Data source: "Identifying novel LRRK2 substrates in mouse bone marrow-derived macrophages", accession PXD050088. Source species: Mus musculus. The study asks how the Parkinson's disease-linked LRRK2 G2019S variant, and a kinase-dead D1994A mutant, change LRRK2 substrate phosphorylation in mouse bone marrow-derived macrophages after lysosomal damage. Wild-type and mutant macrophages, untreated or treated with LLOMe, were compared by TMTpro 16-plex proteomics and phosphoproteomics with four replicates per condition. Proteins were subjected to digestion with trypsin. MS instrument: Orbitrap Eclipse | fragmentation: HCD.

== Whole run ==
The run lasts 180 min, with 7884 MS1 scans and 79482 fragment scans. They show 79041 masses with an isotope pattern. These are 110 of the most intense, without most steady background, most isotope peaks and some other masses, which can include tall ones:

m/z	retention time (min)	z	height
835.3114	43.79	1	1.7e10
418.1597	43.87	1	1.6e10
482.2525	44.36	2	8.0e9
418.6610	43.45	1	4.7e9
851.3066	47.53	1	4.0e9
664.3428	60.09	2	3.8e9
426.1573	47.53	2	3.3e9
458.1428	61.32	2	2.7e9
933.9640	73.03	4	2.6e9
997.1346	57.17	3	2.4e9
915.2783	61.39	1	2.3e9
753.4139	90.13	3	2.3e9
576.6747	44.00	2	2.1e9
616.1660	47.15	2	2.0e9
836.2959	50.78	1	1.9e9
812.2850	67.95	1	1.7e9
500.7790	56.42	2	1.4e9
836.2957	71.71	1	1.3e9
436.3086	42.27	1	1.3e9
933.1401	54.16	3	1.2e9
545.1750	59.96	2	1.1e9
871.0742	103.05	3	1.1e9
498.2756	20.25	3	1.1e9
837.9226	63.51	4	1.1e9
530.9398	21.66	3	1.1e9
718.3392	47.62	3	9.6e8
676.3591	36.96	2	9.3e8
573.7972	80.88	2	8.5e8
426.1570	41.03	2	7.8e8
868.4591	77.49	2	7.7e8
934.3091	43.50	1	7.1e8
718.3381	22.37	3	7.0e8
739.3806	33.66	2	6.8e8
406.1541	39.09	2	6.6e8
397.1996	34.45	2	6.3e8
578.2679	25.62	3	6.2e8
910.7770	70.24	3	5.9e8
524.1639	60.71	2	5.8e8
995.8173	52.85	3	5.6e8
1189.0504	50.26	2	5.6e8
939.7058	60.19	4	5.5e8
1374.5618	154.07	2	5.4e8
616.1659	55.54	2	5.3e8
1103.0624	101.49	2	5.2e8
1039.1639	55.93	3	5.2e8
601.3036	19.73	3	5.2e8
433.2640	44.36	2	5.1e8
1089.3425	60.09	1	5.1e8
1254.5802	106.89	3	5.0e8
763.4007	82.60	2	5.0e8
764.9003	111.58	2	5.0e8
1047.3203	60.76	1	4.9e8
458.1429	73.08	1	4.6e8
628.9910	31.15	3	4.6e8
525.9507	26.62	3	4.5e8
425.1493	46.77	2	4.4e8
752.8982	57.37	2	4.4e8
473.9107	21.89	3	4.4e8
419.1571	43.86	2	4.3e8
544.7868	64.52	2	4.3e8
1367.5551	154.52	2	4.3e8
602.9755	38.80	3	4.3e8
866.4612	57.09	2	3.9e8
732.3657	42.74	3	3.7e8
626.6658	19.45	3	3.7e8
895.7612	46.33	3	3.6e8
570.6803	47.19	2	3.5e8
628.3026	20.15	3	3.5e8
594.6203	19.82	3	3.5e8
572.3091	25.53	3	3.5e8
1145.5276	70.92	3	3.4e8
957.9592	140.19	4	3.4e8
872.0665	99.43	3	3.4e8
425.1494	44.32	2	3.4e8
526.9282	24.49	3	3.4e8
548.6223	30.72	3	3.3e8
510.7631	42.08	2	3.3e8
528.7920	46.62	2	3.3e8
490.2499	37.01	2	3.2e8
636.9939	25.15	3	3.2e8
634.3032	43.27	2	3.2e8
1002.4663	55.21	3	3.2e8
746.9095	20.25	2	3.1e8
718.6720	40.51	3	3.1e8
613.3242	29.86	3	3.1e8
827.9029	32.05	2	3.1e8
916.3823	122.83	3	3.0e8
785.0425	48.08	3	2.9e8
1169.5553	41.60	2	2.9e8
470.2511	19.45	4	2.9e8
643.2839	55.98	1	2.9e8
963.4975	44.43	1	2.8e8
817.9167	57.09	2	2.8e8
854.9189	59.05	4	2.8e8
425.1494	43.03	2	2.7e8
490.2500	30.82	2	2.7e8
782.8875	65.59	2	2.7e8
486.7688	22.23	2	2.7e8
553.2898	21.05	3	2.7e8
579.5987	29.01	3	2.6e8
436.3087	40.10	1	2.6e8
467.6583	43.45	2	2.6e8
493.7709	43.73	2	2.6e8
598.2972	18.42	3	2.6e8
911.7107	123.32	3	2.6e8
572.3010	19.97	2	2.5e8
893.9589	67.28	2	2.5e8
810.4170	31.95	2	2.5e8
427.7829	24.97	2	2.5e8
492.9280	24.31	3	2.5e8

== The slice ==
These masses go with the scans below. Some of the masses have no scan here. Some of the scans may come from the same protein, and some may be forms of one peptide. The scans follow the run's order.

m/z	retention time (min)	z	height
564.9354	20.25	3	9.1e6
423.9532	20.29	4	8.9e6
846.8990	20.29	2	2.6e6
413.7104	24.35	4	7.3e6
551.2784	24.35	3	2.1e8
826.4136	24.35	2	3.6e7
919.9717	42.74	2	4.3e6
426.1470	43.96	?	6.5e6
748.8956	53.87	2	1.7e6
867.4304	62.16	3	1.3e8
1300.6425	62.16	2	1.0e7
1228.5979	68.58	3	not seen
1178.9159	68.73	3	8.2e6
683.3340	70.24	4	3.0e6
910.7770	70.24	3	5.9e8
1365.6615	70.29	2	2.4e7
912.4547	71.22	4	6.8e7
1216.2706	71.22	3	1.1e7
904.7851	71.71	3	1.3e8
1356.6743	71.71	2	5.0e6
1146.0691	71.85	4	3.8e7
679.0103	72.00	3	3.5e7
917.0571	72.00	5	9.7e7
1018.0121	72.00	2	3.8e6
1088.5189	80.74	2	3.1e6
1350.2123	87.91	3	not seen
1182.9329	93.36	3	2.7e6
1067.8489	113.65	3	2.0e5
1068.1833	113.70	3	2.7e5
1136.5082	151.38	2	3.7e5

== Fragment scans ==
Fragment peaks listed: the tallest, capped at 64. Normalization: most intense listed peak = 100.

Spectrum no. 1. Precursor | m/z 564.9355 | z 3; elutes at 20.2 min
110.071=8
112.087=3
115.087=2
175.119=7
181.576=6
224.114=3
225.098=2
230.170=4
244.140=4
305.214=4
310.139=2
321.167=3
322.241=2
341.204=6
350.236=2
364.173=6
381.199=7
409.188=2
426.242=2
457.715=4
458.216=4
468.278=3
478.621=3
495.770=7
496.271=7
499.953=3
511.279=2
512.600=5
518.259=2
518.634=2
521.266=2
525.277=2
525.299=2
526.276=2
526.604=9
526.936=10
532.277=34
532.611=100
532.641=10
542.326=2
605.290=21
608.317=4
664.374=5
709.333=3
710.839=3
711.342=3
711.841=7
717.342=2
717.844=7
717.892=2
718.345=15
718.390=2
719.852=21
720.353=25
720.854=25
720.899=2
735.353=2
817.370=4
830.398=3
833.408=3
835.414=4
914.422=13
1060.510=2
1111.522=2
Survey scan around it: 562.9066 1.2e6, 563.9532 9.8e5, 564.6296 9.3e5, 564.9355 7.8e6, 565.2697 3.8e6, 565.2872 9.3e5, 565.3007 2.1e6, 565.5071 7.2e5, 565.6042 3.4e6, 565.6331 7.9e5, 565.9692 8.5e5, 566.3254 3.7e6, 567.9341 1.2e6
Identified fragments: 175.12 [y1]; 468.28 [b1]; 525.30 [b2]; 341.20 [b3++]; 495.77 [b6++]; 244.14 [y2-H3PO4]; 381.20 [y3-H3PO4]; 518.26 [y4-H3PO4]; 605.29 [y5-H3PO4]; 817.37 [y7-H3PO4]; 409.19 [y7-H3PO4++]; 914.42 [y8-H3PO4]; 457.72 [y8-H3PO4++]; 664.37 [b3-NH3]; 532.28 [precursor-H3PO4+++]; 310.14 [internal PPD]; 110.07 [imm(H)]; 112.09 [imm(R-NH3)]; 305.21 [intact tag]; 496.27 [b6++ 13C]
Sequences that fit:
  [TMTpro]-YGRPPDSHHS[Phospho]R (confident, 98%)
Protein: Serine/arginine-rich splicing factor 2 (Srsf2, Q62093)

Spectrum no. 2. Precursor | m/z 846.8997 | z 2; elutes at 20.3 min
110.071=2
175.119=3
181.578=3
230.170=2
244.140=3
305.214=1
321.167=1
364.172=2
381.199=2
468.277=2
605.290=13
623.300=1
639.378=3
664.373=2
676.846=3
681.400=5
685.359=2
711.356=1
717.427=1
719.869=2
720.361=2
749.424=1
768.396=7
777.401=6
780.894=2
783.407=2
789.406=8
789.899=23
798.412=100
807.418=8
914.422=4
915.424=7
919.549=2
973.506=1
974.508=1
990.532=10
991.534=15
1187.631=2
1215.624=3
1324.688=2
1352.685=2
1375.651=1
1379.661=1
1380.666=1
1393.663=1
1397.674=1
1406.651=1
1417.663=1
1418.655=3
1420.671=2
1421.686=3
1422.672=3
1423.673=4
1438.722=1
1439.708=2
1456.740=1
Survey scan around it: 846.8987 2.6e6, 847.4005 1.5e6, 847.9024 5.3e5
Identified fragments: 175.12 [y1]; 468.28 [b1]; 681.40 [b3]; 990.53 [b6]; 244.14 [y2-H3PO4]; 381.20 [y3-H3PO4]; 605.29 [y5-H3PO4]; 914.42 [y8-H3PO4]; 664.37 [b3-NH3]; 973.51 [b6-NH3]; 110.07 [imm(H)]; 305.21 [intact tag]; 974.51 [b6-NH3 13C]
Sequences that fit:
  [TMTpro]-YGRPPDSHHS[Phospho]R (fairly confident, 90%)
  [TMTpro]-YGRPPDS[Phospho]HHSR (doubtful, 5%)
These differ only in where the modification sits.
Protein: Serine/arginine-rich splicing factor 2 (Srsf2, Q62093)

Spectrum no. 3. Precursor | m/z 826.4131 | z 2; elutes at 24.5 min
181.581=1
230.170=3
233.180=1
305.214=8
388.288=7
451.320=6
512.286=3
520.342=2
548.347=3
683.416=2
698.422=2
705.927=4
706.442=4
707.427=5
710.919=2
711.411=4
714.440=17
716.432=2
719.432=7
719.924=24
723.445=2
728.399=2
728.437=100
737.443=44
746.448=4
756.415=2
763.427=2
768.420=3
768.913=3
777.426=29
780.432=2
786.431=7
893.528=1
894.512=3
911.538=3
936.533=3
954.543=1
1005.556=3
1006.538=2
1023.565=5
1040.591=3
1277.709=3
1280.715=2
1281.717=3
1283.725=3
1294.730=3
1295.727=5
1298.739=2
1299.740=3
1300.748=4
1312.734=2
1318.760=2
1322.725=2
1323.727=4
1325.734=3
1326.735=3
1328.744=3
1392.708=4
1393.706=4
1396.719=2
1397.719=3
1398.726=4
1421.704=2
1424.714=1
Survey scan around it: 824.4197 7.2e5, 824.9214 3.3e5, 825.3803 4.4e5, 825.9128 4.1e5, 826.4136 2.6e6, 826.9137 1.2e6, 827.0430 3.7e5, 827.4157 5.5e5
Identified fragments: 451.32 [y1]; 548.35 [b2]; 711.41 [b3]; 756.42 [y3-H2O]; 780.43 [b4-H3PO4]; 936.53 [b5-H3PO4]; 520.34 [a2]; 683.42 [a3]; 777.43 [precursor-H3PO4++]; 305.21 [intact tag]
Sequences that fit:
  [TMTpro]-SRYS[Phospho]RS[Phospho]K[TMTpro] (fairly confident, 90%)
Protein: Serine/arginine-rich splicing factor 2 (Srsf2, Q62093)

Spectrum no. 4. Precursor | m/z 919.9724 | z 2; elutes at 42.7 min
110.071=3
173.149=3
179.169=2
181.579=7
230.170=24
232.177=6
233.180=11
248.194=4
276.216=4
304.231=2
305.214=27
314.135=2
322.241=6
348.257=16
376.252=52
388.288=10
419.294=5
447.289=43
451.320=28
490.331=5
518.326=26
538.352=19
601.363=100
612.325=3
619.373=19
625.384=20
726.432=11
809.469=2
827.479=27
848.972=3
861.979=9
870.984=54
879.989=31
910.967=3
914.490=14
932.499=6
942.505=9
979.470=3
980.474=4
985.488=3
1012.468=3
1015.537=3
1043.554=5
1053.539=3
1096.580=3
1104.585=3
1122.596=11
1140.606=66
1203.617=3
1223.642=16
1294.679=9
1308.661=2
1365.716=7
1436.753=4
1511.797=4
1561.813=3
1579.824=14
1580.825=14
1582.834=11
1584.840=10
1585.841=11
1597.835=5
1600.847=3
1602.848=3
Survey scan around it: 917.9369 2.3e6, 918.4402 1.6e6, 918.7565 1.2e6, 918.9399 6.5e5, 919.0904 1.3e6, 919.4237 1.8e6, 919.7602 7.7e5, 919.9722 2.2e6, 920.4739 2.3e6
Identified fragments: 451.32 [y1]; 538.35 [y2]; 625.38 [y3]; 726.43 [y4]; 827.48 [y5]; 942.51 [y6]; 1043.55 [y7]; 1140.61 [y8]; 376.25 [b1]; 447.29 [b2]; 518.33 [b3]; 1012.47 [b7]; 809.47 [y5-H2O]; 1122.60 [y8-H2O]; 1223.64 [y9-H3PO4]; 612.33 [y9-H3PO4++]; 1294.68 [y10-H3PO4]; 1365.72 [y11-H3PO4]; 601.36 [b4-H3PO4]; 914.49 [b7-H3PO4]; 1015.54 [b8-H3PO4]; 1203.62 [b10-H3PO4]; 348.26 [a1]; 419.29 [a2]; 490.33 [a3]; 870.98 [precursor-H3PO4++]; 910.97 [precursor-H2O++]; 314.14 [internal PTD]; 305.21 [intact tag]
Sequences that fit:
  [TMTpro]-AAAT[Phospho]PTDTTSSK[TMTpro] (confident, 99%)
Protein: Ras-responsive element-binding protein 1 (Rreb1, Q3UH06)

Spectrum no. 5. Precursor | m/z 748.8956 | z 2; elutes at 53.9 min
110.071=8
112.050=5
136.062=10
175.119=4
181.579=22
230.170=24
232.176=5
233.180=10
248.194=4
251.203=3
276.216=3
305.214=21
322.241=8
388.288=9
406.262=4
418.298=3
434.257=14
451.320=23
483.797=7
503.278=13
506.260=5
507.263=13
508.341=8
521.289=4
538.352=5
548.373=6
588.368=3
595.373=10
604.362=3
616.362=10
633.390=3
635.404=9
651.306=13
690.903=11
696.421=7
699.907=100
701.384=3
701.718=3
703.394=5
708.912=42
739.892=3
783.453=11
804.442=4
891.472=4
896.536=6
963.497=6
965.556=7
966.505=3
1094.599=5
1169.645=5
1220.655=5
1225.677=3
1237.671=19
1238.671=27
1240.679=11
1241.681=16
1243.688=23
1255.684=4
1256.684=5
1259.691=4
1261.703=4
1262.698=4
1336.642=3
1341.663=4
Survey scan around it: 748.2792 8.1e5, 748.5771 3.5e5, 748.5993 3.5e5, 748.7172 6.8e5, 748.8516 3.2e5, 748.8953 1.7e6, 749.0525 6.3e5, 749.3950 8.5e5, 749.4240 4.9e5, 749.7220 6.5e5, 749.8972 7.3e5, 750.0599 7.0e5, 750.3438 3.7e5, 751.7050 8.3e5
Identified fragments: 451.32 [y1]; 508.34 [y2]; 595.37 [y3]; 696.42 [y4]; 783.45 [y5]; 896.54 [y6]; 434.26 [b1]; 965.56 [y7-H3PO4]; 503.28 [b2-H3PO4]; 616.36 [b3-H3PO4]; 703.39 [b4-H3PO4]; 804.44 [b5-H3PO4]; 891.47 [b6-H3PO4]; 406.26 [a1]; 699.91 [precursor-H3PO4++]; 739.89 [precursor-H2O++]; 305.21 [intact tag]
Sequences that fit:
  [TMTpro]-ES[Phospho]LSTSGK[TMTpro] (confident, 98%)
Protein: Ras-responsive element-binding protein 1 (Rreb1, Q3UH06)

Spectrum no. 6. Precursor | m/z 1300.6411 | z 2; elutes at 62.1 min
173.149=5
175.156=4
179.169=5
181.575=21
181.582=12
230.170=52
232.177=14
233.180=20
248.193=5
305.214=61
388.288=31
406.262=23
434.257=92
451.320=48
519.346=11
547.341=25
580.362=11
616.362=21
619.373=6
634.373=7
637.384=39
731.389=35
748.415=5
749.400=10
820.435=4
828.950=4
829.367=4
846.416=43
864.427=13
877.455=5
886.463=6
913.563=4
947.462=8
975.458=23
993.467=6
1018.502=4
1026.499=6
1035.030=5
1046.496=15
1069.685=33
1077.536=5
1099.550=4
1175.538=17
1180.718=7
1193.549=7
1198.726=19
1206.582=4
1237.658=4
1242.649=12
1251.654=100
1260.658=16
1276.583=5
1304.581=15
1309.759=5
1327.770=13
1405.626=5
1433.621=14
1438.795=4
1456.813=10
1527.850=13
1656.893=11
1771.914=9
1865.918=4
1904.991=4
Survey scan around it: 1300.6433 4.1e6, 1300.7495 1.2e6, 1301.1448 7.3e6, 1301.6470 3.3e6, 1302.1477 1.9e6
Identified fragments: 451.32 [y1]; 580.36 [y2]; 637.38 [y3]; 1069.69 [y4]; 1198.73 [y5]; 1327.77 [y6]; 1456.81 [y7]; 1527.85 [y8]; 1656.89 [y9]; 828.95 [y9++]; 1771.91 [y10]; 886.46 [y10++]; 434.26 [b1]; 547.34 [b2]; 829.37 [b4]; 619.37 [y3-H2O]; 1180.72 [y5-H2O]; 1309.76 [y6-H2O]; 1438.80 [y7-H2O]; 820.44 [y9-NH3++]; 877.46 [y10-H2O++]; 1035.03 [y13-H3PO4++]; 616.36 [b3-H3PO4]; 731.39 [b4-H3PO4]; 846.42 [b5-H3PO4]; 975.46 [b6-H3PO4]; 1046.50 [b7-H3PO4]; 1175.54 [b8-H3PO4]; 1304.58 [b9-H3PO4]; 1433.62 [b10-H3PO4]; 1865.92 [b11-H3PO4]; 1026.50 [b13-H3PO4++]; 406.26 [a1]; 519.35 [a2]; 1251.65 [precursor-H3PO4++]; 748.42 [internal EEK[TMTpro]G]; 305.21 [intact tag]
Sequences that fit:
  [TMTpro]-EIS[Phospho]DDEAEEEK[TMTpro]GEK[TMTpro] (confident, 99%)
Protein: Heat shock protein HSP 90-beta (Hsp90ab1, P11499)

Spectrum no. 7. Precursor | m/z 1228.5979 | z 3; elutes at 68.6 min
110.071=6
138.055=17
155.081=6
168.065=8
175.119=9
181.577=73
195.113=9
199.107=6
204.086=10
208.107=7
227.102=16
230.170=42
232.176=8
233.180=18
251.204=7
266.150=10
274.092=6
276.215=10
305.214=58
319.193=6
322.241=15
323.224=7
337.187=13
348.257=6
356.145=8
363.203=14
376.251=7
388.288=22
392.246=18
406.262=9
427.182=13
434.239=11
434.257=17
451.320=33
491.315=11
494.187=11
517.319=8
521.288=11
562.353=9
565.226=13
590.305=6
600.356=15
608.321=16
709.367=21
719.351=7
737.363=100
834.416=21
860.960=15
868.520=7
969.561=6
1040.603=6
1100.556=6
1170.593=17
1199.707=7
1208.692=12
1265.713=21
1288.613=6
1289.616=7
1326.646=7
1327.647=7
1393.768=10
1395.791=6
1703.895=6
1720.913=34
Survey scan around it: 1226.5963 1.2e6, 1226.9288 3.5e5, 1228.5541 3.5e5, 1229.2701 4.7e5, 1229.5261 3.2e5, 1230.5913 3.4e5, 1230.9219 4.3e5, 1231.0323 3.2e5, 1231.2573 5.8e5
Identified fragments: 451.32 [y1]; 868.52 [y5]; 969.56 [y6]; 1040.60 [y7]; 1208.69 [y9]; 1265.71 [y10]; 1393.77 [y11]; 1720.91 [y14]; 860.96 [y14++]; 434.26 [b1]; 521.29 [b2]; 608.32 [b3]; 737.36 [b4]; 834.42 [b5]; 1170.59 [b9]; 1703.90 [y14-NH3]; 590.31 [b3-H2O]; 719.35 [b4-H2O]; 1326.65 [b11-H3PO4]; 406.26 [a1]; 709.37 [a4]; 266.15 [internal PPA]; 337.19 [internal PPAA]; 356.15 [internal PEE]; 363.20 [internal PPPA]; 427.18 [internal PEEA]; 434.24 [internal PPPAA]; 305.21 [intact tag]; 1327.65 [b11-H3PO4 13C]
Sequences that fit:
  [TMTpro]-ESSEPPPAASS[Phospho]PEEALPTEQGPAATSSSRK[TMTpro] (leaning, 80%)
  [TMTpro]-ESSEPPPAAS[Phospho]SPEEALPTEQGPAATSSSRK[TMTpro] (doubtful, 20%)
These differ only in where the modification sits.
Protein: Ras-responsive element-binding protein 1 (Rreb1, Q3UH06)

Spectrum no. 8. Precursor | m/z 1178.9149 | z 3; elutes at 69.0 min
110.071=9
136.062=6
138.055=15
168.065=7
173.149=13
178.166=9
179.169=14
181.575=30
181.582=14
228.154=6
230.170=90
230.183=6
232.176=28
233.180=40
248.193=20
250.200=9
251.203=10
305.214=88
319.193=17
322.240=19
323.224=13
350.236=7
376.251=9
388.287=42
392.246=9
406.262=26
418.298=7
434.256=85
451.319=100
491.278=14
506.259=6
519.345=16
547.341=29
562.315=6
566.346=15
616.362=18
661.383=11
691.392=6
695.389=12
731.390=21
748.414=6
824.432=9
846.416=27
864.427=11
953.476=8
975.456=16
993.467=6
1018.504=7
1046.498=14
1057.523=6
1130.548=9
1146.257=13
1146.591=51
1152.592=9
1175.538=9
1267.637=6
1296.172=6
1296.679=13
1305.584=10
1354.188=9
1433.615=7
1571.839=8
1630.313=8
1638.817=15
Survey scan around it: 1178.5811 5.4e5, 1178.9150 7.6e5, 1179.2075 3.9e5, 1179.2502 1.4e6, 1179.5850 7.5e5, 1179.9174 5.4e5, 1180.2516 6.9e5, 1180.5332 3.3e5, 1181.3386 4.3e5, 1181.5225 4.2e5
Relative to scan 6, this peptide measures about 934.46 Da heavier. Shared peaks include scan 6's b1, b2 and y1. Moved by the same mass, divided by the ion's charge: that scan's y3 to 1571.84 (y8 here), y9++ to 1296.17 (y14++ here).
Identified fragments: 451.32 [y1]; 566.35 [y2]; 695.39 [y3]; 824.43 [y4]; 953.48 [y5]; 1571.84 [y8]; 1296.17 [y14++]; 434.26 [b1]; 547.34 [b2]; 616.36 [b3-H3PO4]; 731.39 [b4-H3PO4]; 846.42 [b5-H3PO4]; 975.46 [b6-H3PO4]; 1046.50 [b7-H3PO4]; 1175.54 [b8-H3PO4]; 1433.62 [b10-H3PO4]; 406.26 [a1]; 519.35 [a2]; 1146.26 [precursor-H3PO4+++]; 691.39 [internal EEK[TMTpro]]; 748.41 [internal EEK[TMTpro]G]; 305.21 [intact tag]; 1146.59 [precursor-H3PO4+++ 13C]; 1296.68 [y14++ 13C]
Sequences that fit:
  [TMTpro]-EIS[Phospho]DDEAEEEK[TMTpro]GEK[TMTpro]EEEDK[TMTpro] (confident, 99%)
Protein: Heat shock protein HSP 90-beta (Hsp90ab1, P11499)

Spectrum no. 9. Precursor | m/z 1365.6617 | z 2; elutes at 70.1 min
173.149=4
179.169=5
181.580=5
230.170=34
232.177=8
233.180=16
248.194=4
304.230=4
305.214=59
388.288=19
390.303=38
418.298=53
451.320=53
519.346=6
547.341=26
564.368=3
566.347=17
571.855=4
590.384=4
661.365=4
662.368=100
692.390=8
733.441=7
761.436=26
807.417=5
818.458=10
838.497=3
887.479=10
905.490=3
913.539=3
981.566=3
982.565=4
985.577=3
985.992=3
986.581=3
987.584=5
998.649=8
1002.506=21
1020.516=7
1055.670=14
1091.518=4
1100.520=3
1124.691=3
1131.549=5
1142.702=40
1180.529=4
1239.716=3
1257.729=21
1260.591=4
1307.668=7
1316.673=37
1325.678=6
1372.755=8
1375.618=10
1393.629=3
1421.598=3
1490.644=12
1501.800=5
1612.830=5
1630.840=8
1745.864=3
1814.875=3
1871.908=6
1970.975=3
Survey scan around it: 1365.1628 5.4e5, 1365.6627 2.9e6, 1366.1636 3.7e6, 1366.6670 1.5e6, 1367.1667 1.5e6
Identified fragments: 451.32 [y1]; 566.35 [y2]; 998.65 [y3]; 1055.67 [y4]; 1142.70 [y5]; 1257.73 [y6]; 1372.76 [y7]; 1501.80 [y8]; 1630.84 [y9]; 1745.86 [y10]; 418.30 [b1]; 547.34 [b2]; 662.37 [b3]; 761.44 [b4]; 818.46 [b5]; 1124.69 [y5-H2O]; 1239.72 [y6-H2O]; 1612.83 [y9-H2O]; 807.42 [y9-NH3++]; 1814.88 [y11-H3PO4]; 1871.91 [y12-H3PO4]; 1970.98 [y13-H3PO4]; 985.99 [y13-H3PO4++]; 887.48 [b6-H3PO4]; 1002.51 [b7-H3PO4]; 1131.55 [b8-H3PO4]; 1260.59 [b9-H3PO4]; 1375.62 [b10-H3PO4]; 1490.64 [b11-H3PO4]; 1091.52 [b15-H3PO4++]; 390.30 [a1]; 519.35 [a2]; 733.44 [a4]; 1316.67 [precursor-H3PO4++]; 692.39 [internal DSGK[TMTpro]]; 305.21 [intact tag]
Sequences that fit:
  [TMTpro]-IEDVGS[Phospho]DEEDDSGK[TMTpro]DK[TMTpro] (confident, 99%)
Protein: Heat shock protein HSP 90-beta (Hsp90ab1, P11499)

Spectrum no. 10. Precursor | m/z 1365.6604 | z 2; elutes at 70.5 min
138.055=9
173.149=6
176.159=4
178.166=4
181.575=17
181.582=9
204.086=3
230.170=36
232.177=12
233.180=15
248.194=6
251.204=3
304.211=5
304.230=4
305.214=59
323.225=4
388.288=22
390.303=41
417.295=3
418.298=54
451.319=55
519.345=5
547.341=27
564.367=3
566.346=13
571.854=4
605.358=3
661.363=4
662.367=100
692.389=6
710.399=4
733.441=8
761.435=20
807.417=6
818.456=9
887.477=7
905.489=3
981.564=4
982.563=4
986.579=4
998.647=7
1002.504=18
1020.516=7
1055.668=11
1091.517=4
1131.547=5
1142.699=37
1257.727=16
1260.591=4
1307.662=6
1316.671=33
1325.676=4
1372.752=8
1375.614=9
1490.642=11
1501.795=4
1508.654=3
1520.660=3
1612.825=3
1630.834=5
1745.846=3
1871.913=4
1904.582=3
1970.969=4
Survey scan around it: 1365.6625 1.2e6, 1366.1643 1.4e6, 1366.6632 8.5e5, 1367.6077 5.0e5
The same precursor as scan 9 and at about the same time. Shared peaks include scan 9's y2, y3, y4, y5, y6, y7, y8 and y9.
Identified fragments: 451.32 [y1]; 566.35 [y2]; 998.65 [y3]; 1055.67 [y4]; 1142.70 [y5]; 1257.73 [y6]; 1372.75 [y7]; 1501.80 [y8]; 1630.83 [y9]; 418.30 [b1]; 547.34 [b2]; 662.37 [b3]; 761.44 [b4]; 818.46 [b5]; 1612.83 [y9-H2O]; 807.42 [y9-NH3++]; 1871.91 [y12-H3PO4]; 1970.97 [y13-H3PO4]; 887.48 [b6-H3PO4]; 1002.50 [b7-H3PO4]; 1131.55 [b8-H3PO4]; 1260.59 [b9-H3PO4]; 1375.61 [b10-H3PO4]; 1490.64 [b11-H3PO4]; 1091.52 [b15-H3PO4++]; 390.30 [a1]; 519.35 [a2]; 733.44 [a4]; 1316.67 [precursor-H3PO4++]; 605.36 [internal GK[TMTpro]D]; 692.39 [internal DSGK[TMTpro]]; 305.21 [intact tag]
Sequences that fit:
  [TMTpro]-IEDVGS[Phospho]DEEDDSGK[TMTpro]DK[TMTpro] (confident, 99%)
Protein: Heat shock protein HSP 90-beta (Hsp90ab1, P11499)

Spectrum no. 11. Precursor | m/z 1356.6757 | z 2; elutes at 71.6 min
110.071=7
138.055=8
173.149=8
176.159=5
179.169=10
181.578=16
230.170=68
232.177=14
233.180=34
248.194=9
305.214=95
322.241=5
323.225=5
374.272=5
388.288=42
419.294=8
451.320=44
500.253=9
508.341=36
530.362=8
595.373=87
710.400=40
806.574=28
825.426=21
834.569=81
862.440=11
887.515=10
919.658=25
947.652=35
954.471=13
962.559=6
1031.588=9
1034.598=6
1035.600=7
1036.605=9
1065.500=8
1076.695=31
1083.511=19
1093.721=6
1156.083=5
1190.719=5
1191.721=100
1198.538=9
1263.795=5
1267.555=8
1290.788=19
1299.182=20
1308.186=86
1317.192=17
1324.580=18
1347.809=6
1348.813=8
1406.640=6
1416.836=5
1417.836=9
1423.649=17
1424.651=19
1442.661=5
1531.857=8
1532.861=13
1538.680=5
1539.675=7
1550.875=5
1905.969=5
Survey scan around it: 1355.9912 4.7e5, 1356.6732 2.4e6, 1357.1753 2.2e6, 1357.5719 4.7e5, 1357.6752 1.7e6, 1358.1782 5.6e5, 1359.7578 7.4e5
Identified fragments: 451.32 [y1]; 508.34 [y2]; 595.37 [y3]; 710.40 [y4]; 825.43 [y5]; 954.47 [y6]; 1083.51 [y7]; 1198.54 [y8]; 834.57 [b2]; 947.65 [b3]; 1076.70 [b4]; 1191.72 [b5]; 1290.79 [b6]; 1347.81 [b7]; 1065.50 [y7-H2O]; 1267.56 [y9-H3PO4]; 1324.58 [y10-H3PO4]; 1423.65 [y11-H3PO4]; 1538.68 [y12-H3PO4]; 1416.84 [b8-H3PO4]; 1531.86 [b9-H3PO4]; 374.27 [a1]; 806.57 [a2]; 919.66 [a3]; 305.21 [intact tag]; 1348.81 [b7 13C]; 1424.65 [y11-H3PO4 13C]; 1532.86 [b9-H3PO4 13C]; 1539.68 [y12-H3PO4 13C]
Sequences that fit:
  [TMTpro]-PK[TMTpro]IEDVGS[Phospho]DEEDDSGK[TMTpro] (confident, 99%)
Protein: Heat shock protein HSP 90-beta (Hsp90ab1, P11499)

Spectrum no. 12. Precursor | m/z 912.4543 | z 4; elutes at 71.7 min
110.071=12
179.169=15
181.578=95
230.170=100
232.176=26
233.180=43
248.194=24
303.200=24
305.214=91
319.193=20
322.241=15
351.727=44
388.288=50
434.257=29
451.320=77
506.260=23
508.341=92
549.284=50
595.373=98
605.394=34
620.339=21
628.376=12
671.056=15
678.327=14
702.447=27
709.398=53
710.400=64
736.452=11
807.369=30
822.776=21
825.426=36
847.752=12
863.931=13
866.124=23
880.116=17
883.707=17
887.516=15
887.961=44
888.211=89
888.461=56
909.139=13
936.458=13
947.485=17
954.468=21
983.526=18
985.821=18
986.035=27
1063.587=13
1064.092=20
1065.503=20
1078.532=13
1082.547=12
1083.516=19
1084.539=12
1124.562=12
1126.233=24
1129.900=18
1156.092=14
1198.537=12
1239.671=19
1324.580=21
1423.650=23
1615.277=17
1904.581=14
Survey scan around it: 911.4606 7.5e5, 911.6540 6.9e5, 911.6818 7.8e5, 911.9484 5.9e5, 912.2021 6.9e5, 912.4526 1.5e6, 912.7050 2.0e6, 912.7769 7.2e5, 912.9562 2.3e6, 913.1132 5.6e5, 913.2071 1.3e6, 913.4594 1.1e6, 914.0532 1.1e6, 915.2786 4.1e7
Relative to scan 11, this peptide measures about 934.45 Da heavier. Recurring here: that scan's y1, y2, y3, y4, y5, y6, y7 and y8.
Identified fragments: 451.32 [y1]; 508.34 [y2]; 595.37 [y3]; 710.40 [y4]; 825.43 [y5]; 954.47 [y6]; 1083.52 [y7]; 1198.54 [y8]; 947.49 [y17+++]; 434.26 [b1]; 549.28 [b2]; 678.33 [b3]; 807.37 [b4]; 1239.67 [b5]; 620.34 [b5++]; 671.06 [b9+++]; 1063.59 [b10++]; 709.40 [b10+++]; 936.46 [y6-H2O]; 1065.50 [y7-H2O]; 1324.58 [y10-H3PO4]; 1423.65 [y11-H3PO4]; 887.96 [precursor-H3PO4++++]; 887.52 [internal PK[TMTpro]IED]; 305.21 [intact tag]; 888.21 [precursor-H3PO4++++ 13C]; 888.46 [precursor-H3PO4++++ 13C2]; 1064.09 [b10++ 13C]
Sequences that fit:
  [TMTpro]-EDEEK[TMTpro]PK[TMTpro]IEDVGS[Phospho]DEEDDSGK[TMTpro] (confident, 99%)
Protein: Heat shock protein HSP 90-beta (Hsp90ab1, P11499)

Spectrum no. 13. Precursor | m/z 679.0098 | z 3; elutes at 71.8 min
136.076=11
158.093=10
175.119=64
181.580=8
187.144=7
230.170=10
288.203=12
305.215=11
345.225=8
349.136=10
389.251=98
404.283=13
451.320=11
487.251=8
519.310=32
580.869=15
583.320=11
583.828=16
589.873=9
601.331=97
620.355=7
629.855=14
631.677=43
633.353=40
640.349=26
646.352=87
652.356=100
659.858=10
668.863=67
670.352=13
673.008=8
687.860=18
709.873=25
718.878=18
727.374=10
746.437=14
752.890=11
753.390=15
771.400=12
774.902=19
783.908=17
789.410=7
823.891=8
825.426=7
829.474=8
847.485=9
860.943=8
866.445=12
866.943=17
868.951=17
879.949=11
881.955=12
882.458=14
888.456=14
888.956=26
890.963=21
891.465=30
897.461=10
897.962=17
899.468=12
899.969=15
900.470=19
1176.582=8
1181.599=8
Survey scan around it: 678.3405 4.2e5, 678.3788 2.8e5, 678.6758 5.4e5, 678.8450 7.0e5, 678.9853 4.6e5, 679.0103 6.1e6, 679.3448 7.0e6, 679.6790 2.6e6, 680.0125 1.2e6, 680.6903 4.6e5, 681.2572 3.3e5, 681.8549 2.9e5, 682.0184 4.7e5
Identified fragments: 175.12 [y1]; 288.20 [y2]; 389.25 [y3]; 601.33 [y5]; 404.28 [b1]; 519.31 [b2]; 633.35 [b3]; 746.44 [b4]; 847.49 [b5]; 583.83 [b7++]; 823.89 [b11++]; 158.09 [y1-NH3]; 487.25 [y4-NH3]; 583.32 [y5-H2O]; 670.35 [y6-H3PO4]; 771.40 [y7-H3PO4]; 709.87 [y12-H3PO4++]; 829.47 [b5-H2O]; 668.86 [b9-H3PO4++]; 774.90 [b11-H3PO4++]; 825.43 [b12-H3PO4++]; 646.35 [precursor-H3PO4+++]; 673.01 [precursor-H2O+++]; 136.08 [imm(Y)]; 305.22 [intact tag]
Sequences that fit:
  [TMTpro]-VDNLTYRTS[Phospho]PDTLR (confident, 98%)
Protein: Serine/arginine-rich splicing factor 2 (Srsf2, Q62093)

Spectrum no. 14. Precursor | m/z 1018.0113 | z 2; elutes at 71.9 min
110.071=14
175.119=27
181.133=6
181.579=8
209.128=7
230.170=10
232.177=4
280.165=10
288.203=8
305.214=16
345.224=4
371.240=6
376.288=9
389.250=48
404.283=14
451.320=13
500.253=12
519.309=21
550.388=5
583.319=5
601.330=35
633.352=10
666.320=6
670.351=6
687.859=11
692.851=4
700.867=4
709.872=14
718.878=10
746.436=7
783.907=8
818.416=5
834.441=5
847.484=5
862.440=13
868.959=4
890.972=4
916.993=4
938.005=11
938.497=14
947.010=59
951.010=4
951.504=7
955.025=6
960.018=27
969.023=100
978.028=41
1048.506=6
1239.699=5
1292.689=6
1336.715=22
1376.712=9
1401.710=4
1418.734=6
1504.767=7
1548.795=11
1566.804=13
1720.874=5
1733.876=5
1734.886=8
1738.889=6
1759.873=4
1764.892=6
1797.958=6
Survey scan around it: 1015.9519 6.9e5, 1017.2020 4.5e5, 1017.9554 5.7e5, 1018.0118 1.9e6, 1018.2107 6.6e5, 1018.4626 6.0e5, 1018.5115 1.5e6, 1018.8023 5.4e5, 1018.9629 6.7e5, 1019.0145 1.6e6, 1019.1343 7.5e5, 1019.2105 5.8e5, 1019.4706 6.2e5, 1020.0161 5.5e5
Same neutral mass as scan 13, in a different charge state and at about the same time. The peaks in common include that scan's b2, b3, b4, b5, y1, y2, y3 and y5.
Identified fragments: 175.12 [y1]; 288.20 [y2]; 389.25 [y3]; 601.33 [y5]; 404.28 [b1]; 519.31 [b2]; 633.35 [b3]; 746.44 [b4]; 847.48 [b5]; 371.24 [y3-H2O]; 583.32 [y5-H2O]; 670.35 [y6-H3PO4]; 1418.73 [y12-H3PO4]; 709.87 [y12-H3PO4++]; 1336.72 [b9-H3PO4]; 1548.80 [b11-H3PO4]; 376.29 [a1]; 969.02 [precursor-H3PO4++]; 305.21 [intact tag]
Sequences that fit:
  [TMTpro]-VDNLTYRTS[Phospho]PDTLR (confident, 98%)
Protein: Serine/arginine-rich splicing factor 2 (Srsf2, Q62093)

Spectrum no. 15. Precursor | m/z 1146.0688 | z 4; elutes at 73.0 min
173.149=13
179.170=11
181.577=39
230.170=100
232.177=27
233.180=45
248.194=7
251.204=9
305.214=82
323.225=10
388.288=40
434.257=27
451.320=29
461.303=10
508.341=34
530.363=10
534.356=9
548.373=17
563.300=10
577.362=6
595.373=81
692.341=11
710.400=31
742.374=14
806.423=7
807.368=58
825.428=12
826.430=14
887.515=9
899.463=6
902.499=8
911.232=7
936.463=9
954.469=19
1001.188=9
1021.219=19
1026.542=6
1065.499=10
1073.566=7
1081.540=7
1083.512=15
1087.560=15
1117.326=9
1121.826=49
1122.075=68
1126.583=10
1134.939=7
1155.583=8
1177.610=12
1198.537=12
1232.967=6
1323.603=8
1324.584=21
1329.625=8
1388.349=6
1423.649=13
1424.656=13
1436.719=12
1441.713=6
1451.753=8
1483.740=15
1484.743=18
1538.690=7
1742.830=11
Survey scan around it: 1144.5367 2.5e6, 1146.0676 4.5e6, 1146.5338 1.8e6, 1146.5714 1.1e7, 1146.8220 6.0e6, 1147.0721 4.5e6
Compared with scan 12, the neutral mass is about 934.46 Da heavier. Shared peaks include scan 12's y1, y2, y3, y4, y5, y6, y7 and y8. Moved by the same mass, divided by the ion's charge: scan 12's b2 to 1483.74 (b7 here), b5++ to 1087.56 (b10++ here).
Identified fragments: 451.32 [y1]; 508.34 [y2]; 595.37 [y3]; 710.40 [y4]; 825.43 [y5]; 954.47 [y6]; 1083.51 [y7]; 1198.54 [y8]; 434.26 [b1]; 563.30 [b2]; 692.34 [b3]; 807.37 [b4]; 1483.74 [b7]; 742.37 [b7++]; 1087.56 [b10++]; 1329.63 [b23+++]; 577.36 [y3-H2O]; 936.46 [y6-H2O]; 1065.50 [y7-H2O]; 1324.58 [y10-H3PO4]; 1423.65 [y11-H3PO4]; 1538.69 [y12-H3PO4]; 1155.58 [y16-H3PO4++]; 806.42 [internal EEDK[TMTpro]]; 887.52 [internal PK[TMTpro]IED]; 305.21 [intact tag]; 1424.66 [y11-H3PO4 13C]; 1484.74 [b7 13C]
Sequences that fit:
  [TMTpro]-EEEDK[TMTpro]EDEEK[TMTpro]PK[TMTpro]IEDVGS[Phospho]DEEDDSGK[TMTpro] (confident, 99%)
Protein: Heat shock protein HSP 90-beta (Hsp90ab1, P11499)

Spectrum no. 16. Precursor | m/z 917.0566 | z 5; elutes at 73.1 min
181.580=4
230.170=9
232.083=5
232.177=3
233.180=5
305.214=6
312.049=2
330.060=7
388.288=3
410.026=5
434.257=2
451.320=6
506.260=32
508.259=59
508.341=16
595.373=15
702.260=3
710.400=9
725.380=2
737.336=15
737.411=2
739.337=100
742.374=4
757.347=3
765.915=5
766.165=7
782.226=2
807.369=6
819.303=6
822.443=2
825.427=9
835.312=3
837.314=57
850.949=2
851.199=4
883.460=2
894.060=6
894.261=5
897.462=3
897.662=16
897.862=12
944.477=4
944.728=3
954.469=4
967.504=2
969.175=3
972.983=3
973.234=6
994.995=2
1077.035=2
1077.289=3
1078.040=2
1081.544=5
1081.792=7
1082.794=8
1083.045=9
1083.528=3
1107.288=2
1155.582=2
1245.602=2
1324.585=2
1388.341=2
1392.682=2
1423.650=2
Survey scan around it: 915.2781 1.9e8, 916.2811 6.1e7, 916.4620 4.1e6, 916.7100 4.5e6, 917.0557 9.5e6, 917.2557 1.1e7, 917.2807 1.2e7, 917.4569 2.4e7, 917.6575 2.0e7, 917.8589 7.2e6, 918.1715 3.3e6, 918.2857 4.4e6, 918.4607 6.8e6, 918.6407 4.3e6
Same neutral mass as scan 15, in a different charge state and at about the same time. The peaks in common include that scan's b4, b7++, y1, y2, y3, y4, y5 and y6.
Identified fragments: 451.32 [y1]; 508.34 [y2]; 595.37 [y3]; 710.40 [y4]; 825.43 [y5]; 954.47 [y6]; 434.26 [b1]; 807.37 [b4]; 742.37 [b7++]; 725.38 [b10+++]; 1324.59 [y10-H3PO4]; 1423.65 [y11-H3PO4]; 1155.58 [y16-H3PO4++]; 897.46 [precursor-H3PO4^5]; 305.21 [intact tag]; 897.66 [precursor-H3PO4^5 13C]; 897.86 [precursor-H3PO4^5 13C2]
Sequences that fit:
  [TMTpro]-EEEDK[TMTpro]EDEEK[TMTpro]PK[TMTpro]IEDVGS[Phospho]DEEDDSGK[TMTpro] (confident, 99%)
Protein: Heat shock protein HSP 90-beta (Hsp90ab1, P11499)

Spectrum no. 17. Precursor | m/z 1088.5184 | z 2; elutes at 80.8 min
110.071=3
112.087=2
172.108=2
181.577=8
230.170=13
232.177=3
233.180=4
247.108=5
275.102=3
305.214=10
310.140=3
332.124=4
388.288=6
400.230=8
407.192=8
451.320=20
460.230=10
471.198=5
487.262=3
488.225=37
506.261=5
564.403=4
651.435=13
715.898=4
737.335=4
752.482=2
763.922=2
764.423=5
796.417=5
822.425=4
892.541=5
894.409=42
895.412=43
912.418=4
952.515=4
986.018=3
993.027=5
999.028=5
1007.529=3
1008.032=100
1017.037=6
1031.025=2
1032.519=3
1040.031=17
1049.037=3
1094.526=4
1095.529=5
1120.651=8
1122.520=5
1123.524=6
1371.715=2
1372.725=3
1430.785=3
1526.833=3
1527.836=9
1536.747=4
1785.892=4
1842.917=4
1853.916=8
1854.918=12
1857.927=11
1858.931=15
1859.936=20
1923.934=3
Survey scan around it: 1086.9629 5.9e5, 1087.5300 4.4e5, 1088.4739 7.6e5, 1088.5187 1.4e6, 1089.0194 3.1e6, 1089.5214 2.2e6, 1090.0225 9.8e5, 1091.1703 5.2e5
Identified fragments: 451.32 [y1]; 564.40 [y2]; 651.44 [y3]; 752.48 [y4]; 892.54 [y6-CH4SO]; 1120.65 [y8-CH4SO]; 1526.83 [y12-CH4SO]; 275.10 [b2-H3PO4]; 332.12 [b3-H3PO4]; 488.23 [b4-H3PO4]; 894.41 [b8-H3PO4]; 1122.52 [b10-H3PO4]; 310.14 [internal PPD]; 407.19 [internal PPPD]; 506.26 [internal PPPDV]; 112.09 [imm(R-NH3)]; 305.21 [intact tag]; 895.41 [b8-H3PO4 13C]; 1123.52 [b10-H3PO4 13C]
Sequences that fit:
  [Acetyl]-S[Phospho]YGRPPPDVEGM[Oxidation]TSLK[TMTpro] (confident, 99%)
Protein: Serine/arginine-rich splicing factor 2 (Srsf2, Q62093)

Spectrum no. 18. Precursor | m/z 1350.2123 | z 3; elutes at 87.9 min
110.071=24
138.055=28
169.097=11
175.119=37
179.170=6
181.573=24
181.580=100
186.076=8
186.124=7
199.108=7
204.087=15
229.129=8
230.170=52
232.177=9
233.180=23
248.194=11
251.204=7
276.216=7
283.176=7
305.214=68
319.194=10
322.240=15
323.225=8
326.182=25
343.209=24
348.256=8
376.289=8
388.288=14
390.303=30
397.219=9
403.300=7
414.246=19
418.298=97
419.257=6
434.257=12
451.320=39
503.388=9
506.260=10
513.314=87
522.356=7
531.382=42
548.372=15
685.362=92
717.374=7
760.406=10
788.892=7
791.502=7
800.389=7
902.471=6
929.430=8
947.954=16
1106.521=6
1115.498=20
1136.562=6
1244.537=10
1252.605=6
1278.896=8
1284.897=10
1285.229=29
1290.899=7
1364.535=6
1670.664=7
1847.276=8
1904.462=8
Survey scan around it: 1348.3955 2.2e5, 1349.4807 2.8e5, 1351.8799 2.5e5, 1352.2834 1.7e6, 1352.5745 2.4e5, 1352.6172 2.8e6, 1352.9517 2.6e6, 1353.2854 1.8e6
Identified fragments: 175.12 [y1]; 343.21 [y3]; 414.25 [y4]; 513.31 [y5]; 685.36 [y7]; 800.39 [y8]; 929.43 [y9]; 1115.50 [y11]; 1244.54 [y12]; 418.30 [b1]; 531.38 [b2]; 791.50 [b4]; 229.13 [y2-NH3]; 326.18 [y3-NH3]; 397.22 [y4-NH3]; 947.95 [b13-H3PO4++]; 390.30 [a1]; 503.39 [a2]; 169.10 [internal AP]; 110.07 [imm(H)]; 305.21 [intact tag]
Sequences that fit:
  [TMTpro]-LLPYS[Phospho]SC[Carbamidomethyl]REHYSDS[Phospho]EEEEEEGEEDGDVAPAR (doubtful, 35%)
  [TMTpro]-LLPYSSC[Carbamidomethyl]REHYS[Phospho]DS[Phospho]EEEEEEGEEDGDVAPAR (doubtful, 20%)
  [TMTpro]-LLPYSS[Phospho]C[Carbamidomethyl]REHYSDS[Phospho]EEEEEEGEEDGDVAPAR (doubtful, 15%)
These differ only in where the modification sits.
Protein: Inner nuclear membrane protein Man1 (Lemd3, Q9WU40), if the peptide is right

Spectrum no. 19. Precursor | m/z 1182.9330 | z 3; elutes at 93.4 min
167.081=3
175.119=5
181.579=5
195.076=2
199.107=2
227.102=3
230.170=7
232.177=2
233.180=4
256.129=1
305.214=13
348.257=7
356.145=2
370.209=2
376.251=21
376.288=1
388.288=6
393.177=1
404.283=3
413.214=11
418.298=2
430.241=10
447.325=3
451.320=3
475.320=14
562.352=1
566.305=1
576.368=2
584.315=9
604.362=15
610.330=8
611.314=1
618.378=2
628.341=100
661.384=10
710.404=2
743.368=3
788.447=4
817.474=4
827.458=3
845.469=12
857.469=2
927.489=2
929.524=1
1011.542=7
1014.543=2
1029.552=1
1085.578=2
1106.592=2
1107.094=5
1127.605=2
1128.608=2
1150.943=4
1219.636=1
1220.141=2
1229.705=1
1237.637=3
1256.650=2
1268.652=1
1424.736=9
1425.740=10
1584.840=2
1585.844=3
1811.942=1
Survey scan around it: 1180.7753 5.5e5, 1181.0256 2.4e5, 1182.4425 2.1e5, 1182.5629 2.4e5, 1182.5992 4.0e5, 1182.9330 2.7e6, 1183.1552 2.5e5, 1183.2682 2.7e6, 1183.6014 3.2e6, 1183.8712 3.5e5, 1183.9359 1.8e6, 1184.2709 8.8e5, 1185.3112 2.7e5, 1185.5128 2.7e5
Identified fragments: 175.12 [y1]; 430.24 [y4]; 628.34 [y6]; 743.37 [y7]; 927.49 [y9]; 1127.61 [y11]; 1256.65 [y12]; 1424.74 [y14]; 1106.59 [y18++]; 1219.64 [y20++]; 376.25 [b1]; 475.32 [b2]; 604.36 [b3]; 661.38 [b4]; 845.47 [b6]; 413.21 [y4-NH3]; 610.33 [y6-H2O]; 611.31 [y6-NH3]; 827.46 [b6-H2O]; 1011.54 [b8-H3PO4]; 1237.64 [b10-H3PO4]; 348.26 [a1]; 447.33 [a2]; 576.37 [a3]; 817.47 [a6]; 199.11 [internal PT]; 227.10 [internal PE]; 256.13 [internal TPG]; 356.15 [internal EPE]; 562.35 [internal EK[TMTpro]]; 788.45 [internal PEEK[TMTpro]]; 1014.54 [internal PEPEEK[TMTpro]]; 305.21 [intact tag]; 1107.09 [y18++ 13C]; 1128.61 [y11 13C]; 1220.14 [y20++ 13C]; 1425.74 [y14 13C]
Sequences that fit:
  [TMTpro]-AVEGPSPS[Phospho]PEPEEK[TMTpro]PAESLAIDPTPGTR (confident, 98%)
Protein: Ras-responsive element-binding protein 1 (Rreb1, Q3UH06)

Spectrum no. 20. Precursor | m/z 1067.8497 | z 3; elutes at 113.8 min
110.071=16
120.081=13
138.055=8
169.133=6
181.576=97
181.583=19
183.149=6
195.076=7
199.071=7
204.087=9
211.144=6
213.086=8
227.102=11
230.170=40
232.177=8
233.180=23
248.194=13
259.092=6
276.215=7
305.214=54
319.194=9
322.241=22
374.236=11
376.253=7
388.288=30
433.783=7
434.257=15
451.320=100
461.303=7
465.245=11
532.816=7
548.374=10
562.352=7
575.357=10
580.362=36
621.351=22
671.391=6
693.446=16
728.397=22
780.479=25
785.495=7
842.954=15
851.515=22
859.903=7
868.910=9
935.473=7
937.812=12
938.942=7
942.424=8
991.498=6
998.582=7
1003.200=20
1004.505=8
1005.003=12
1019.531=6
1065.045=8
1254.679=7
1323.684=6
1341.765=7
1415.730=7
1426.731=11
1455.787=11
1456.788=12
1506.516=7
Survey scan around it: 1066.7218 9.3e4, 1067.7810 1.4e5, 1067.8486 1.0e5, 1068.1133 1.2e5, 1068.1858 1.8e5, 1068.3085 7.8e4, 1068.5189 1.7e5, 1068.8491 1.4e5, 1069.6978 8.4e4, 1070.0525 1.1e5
Identified fragments: 451.32 [y1]; 580.36 [y2]; 693.45 [y3]; 780.48 [y4]; 851.52 [y5]; 998.58 [y6]; 575.36 [b2]; 785.50 [b4]; 621.35 [b9++]; 1455.79 [b11]; 728.40 [b11++]; 562.35 [y2-H2O]; 120.08 [imm(F)]; 305.21 [intact tag]; 1456.79 [b11 13C]
Sequences that fit:
  [TMTpro]-NRPLPNSSAVDLDS[Phospho]S[Phospho]GEFASIEK[TMTpro] (fairly confident, 90%)
Protein: Ras-responsive element-binding protein 1 (Rreb1, Q3UH06)

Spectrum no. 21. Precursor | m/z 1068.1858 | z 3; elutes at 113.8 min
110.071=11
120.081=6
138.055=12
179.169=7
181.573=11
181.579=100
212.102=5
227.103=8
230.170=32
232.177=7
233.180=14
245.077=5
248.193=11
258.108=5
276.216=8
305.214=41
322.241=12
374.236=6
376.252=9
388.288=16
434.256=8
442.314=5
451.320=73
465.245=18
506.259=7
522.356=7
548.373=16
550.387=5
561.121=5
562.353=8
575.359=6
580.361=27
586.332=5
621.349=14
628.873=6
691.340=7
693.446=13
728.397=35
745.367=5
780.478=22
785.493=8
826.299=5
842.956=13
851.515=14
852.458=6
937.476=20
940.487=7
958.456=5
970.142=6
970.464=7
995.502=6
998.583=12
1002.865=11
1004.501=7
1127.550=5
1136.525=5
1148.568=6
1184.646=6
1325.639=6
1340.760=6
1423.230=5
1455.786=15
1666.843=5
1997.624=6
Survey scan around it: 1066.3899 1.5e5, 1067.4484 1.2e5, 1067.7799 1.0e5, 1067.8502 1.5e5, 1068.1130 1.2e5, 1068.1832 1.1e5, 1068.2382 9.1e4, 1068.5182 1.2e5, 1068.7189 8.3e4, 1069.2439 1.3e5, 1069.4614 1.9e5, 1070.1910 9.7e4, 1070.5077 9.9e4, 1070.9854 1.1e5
Identified fragments: 451.32 [y1]; 580.36 [y2]; 693.45 [y3]; 780.48 [y4]; 851.52 [y5]; 998.58 [y6]; 1184.65 [y8]; 575.36 [b2]; 785.49 [b4]; 621.35 [b9++]; 1340.76 [b10]; 1455.79 [b11]; 728.40 [b11++]; 562.35 [y2-H2O]; 120.08 [imm(F)]; 305.21 [intact tag]
Sequences that fit:
  [TMTpro]-NRPLPNSSAVDLDS[Phospho]S[Phospho]GEFASIEK[TMTpro] picked at isotope +1 (confident, 99%)
Protein: Ras-responsive element-binding protein 1 (Rreb1, Q3UH06)

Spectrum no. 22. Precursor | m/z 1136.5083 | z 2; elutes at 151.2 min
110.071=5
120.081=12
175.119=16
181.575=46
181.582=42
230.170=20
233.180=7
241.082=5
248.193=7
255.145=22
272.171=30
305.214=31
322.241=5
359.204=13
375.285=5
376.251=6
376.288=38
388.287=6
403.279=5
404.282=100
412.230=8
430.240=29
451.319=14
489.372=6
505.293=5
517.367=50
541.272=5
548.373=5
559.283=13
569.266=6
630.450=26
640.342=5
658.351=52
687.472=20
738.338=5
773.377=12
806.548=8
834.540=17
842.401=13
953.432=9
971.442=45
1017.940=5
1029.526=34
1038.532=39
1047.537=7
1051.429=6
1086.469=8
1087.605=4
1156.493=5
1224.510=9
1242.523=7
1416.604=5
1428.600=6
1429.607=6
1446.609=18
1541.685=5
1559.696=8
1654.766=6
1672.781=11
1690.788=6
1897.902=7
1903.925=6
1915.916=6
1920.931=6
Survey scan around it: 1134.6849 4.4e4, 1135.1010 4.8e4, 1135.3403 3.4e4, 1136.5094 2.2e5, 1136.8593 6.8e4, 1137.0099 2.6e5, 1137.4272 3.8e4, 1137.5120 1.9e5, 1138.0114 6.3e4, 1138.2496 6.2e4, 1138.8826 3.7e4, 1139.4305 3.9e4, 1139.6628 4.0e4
Identified fragments: 175.12 [y1]; 272.17 [y2]; 359.20 [y3]; 430.24 [y4]; 559.28 [y5]; 658.35 [y6]; 773.38 [y7]; 404.28 [b1]; 517.37 [b2]; 630.45 [b3]; 687.47 [b4]; 834.54 [b5]; 255.15 [y2-NH3]; 412.23 [y4-H2O]; 541.27 [y5-H2O]; 640.34 [y6-H2O]; 842.40 [y8-H3PO4]; 971.44 [y9-H3PO4]; 1086.47 [y10-H3PO4]; 376.29 [a1]; 489.37 [a2]; 806.55 [a5]; 120.08 [imm(F)]; 305.21 [intact tag]
Sequences that fit:
  [TMTpro]-VLLGFSS[Phospho]DES[Phospho]DVEASPR (tentative, 50%)
  [TMTpro]-VLLGFS[Phospho]SDES[Phospho]DVEASPR (tentative, 50%)
These differ only in where the modification sits.
Protein: Inner nuclear membrane protein Man1 (Lemd3, Q9WU40)

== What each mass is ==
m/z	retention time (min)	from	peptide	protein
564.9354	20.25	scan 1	[TMTpro]-YGRPPDSHHS[Phospho]R	Srsf2
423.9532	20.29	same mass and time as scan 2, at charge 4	[TMTpro]-YGRPPDSHHS[Phospho]R (site uncertain)	Srsf2
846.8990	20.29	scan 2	[TMTpro]-YGRPPDSHHS[Phospho]R (site uncertain)	Srsf2
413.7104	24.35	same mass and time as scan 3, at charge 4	[TMTpro]-SRYS[Phospho]RS[Phospho]K[TMTpro]	Srsf2
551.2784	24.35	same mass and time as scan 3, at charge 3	[TMTpro]-SRYS[Phospho]RS[Phospho]K[TMTpro]	Srsf2
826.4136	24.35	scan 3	[TMTpro]-SRYS[Phospho]RS[Phospho]K[TMTpro]	Srsf2
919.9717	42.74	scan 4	[TMTpro]-AAAT[Phospho]PTDTTSSK[TMTpro]	Rreb1
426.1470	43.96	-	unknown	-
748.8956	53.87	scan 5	[TMTpro]-ES[Phospho]LSTSGK[TMTpro]	Rreb1
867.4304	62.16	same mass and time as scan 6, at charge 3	[TMTpro]-EIS[Phospho]DDEAEEEK[TMTpro]GEK[TMTpro]	Hsp90ab1
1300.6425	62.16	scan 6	[TMTpro]-EIS[Phospho]DDEAEEEK[TMTpro]GEK[TMTpro]	Hsp90ab1
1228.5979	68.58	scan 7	[TMTpro]-ESSEPPPAASS[Phospho]PEEALPTEQGPAATSSSRK[TMTpro] (site uncertain)	Rreb1
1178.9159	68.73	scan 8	[TMTpro]-EIS[Phospho]DDEAEEEK[TMTpro]GEK[TMTpro]EEEDK[TMTpro]	Hsp90ab1
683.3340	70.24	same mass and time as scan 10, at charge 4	[TMTpro]-IEDVGS[Phospho]DEEDDSGK[TMTpro]DK[TMTpro]	Hsp90ab1
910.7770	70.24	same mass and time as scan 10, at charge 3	[TMTpro]-IEDVGS[Phospho]DEEDDSGK[TMTpro]DK[TMTpro]	Hsp90ab1
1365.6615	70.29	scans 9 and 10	[TMTpro]-IEDVGS[Phospho]DEEDDSGK[TMTpro]DK[TMTpro]	Hsp90ab1
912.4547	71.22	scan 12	[TMTpro]-EDEEK[TMTpro]PK[TMTpro]IEDVGS[Phospho]DEEDDSGK[TMTpro]	Hsp90ab1
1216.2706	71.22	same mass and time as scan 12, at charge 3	[TMTpro]-EDEEK[TMTpro]PK[TMTpro]IEDVGS[Phospho]DEEDDSGK[TMTpro]	Hsp90ab1
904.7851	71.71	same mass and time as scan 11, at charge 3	[TMTpro]-PK[TMTpro]IEDVGS[Phospho]DEEDDSGK[TMTpro]	Hsp90ab1
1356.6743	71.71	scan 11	[TMTpro]-PK[TMTpro]IEDVGS[Phospho]DEEDDSGK[TMTpro]	Hsp90ab1
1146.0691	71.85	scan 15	[TMTpro]-EEEDK[TMTpro]EDEEK[TMTpro]PK[TMTpro]IEDVGS[Phospho]DEEDDSGK[TMTpro]	Hsp90ab1
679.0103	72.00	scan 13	[TMTpro]-VDNLTYRTS[Phospho]PDTLR	Srsf2
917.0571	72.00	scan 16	[TMTpro]-EEEDK[TMTpro]EDEEK[TMTpro]PK[TMTpro]IEDVGS[Phospho]DEEDDSGK[TMTpro]	Hsp90ab1
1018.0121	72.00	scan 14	[TMTpro]-VDNLTYRTS[Phospho]PDTLR	Srsf2
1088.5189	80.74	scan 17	[Acetyl]-S[Phospho]YGRPPPDVEGM[Oxidation]TSLK[TMTpro]	Srsf2
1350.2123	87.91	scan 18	[TMTpro]-LLPYS[Phospho]SC[Carbamidomethyl]REHYSDS[Phospho]EEEEEEGEEDGDVAPAR (only a guess)	Lemd3, if the peptide is right
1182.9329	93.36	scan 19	[TMTpro]-AVEGPSPS[Phospho]PEPEEK[TMTpro]PAESLAIDPTPGTR	Rreb1
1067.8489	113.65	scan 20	[TMTpro]-NRPLPNSSAVDLDS[Phospho]S[Phospho]GEFASIEK[TMTpro]	Rreb1
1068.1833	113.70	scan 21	[TMTpro]-NRPLPNSSAVDLDS[Phospho]S[Phospho]GEFASIEK[TMTpro] picked at isotope +1	Rreb1
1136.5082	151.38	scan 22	[TMTpro]-VLLGFSS[Phospho]DES[Phospho]DVEASPR (site uncertain)	Lemd3

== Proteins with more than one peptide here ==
- Scans 1, 2, 3, 13, 14 and 17: 4 peptides of Serine/arginine-rich splicing factor 2 (Srsf2, Q62093). These scans cover residues 2-31, 92-102 and 142-148 of its 221 residues.
- Scans 4, 5, 7, 19, 20 and 21: 5 peptides of Ras-responsive element-binding protein 1 (Rreb1, Q3UH06). These scans cover residues 1116-1157, 1166-1188, 1445-1472 and 1628-1635 of its 1700 residues.
- Scans 6, 8, 9, 10, 11, 12, 15 and 16: 6 peptides of Heat shock protein HSP 90-beta (Hsp90ab1, P11499). These scans cover residues 224-265 of its 724 residues.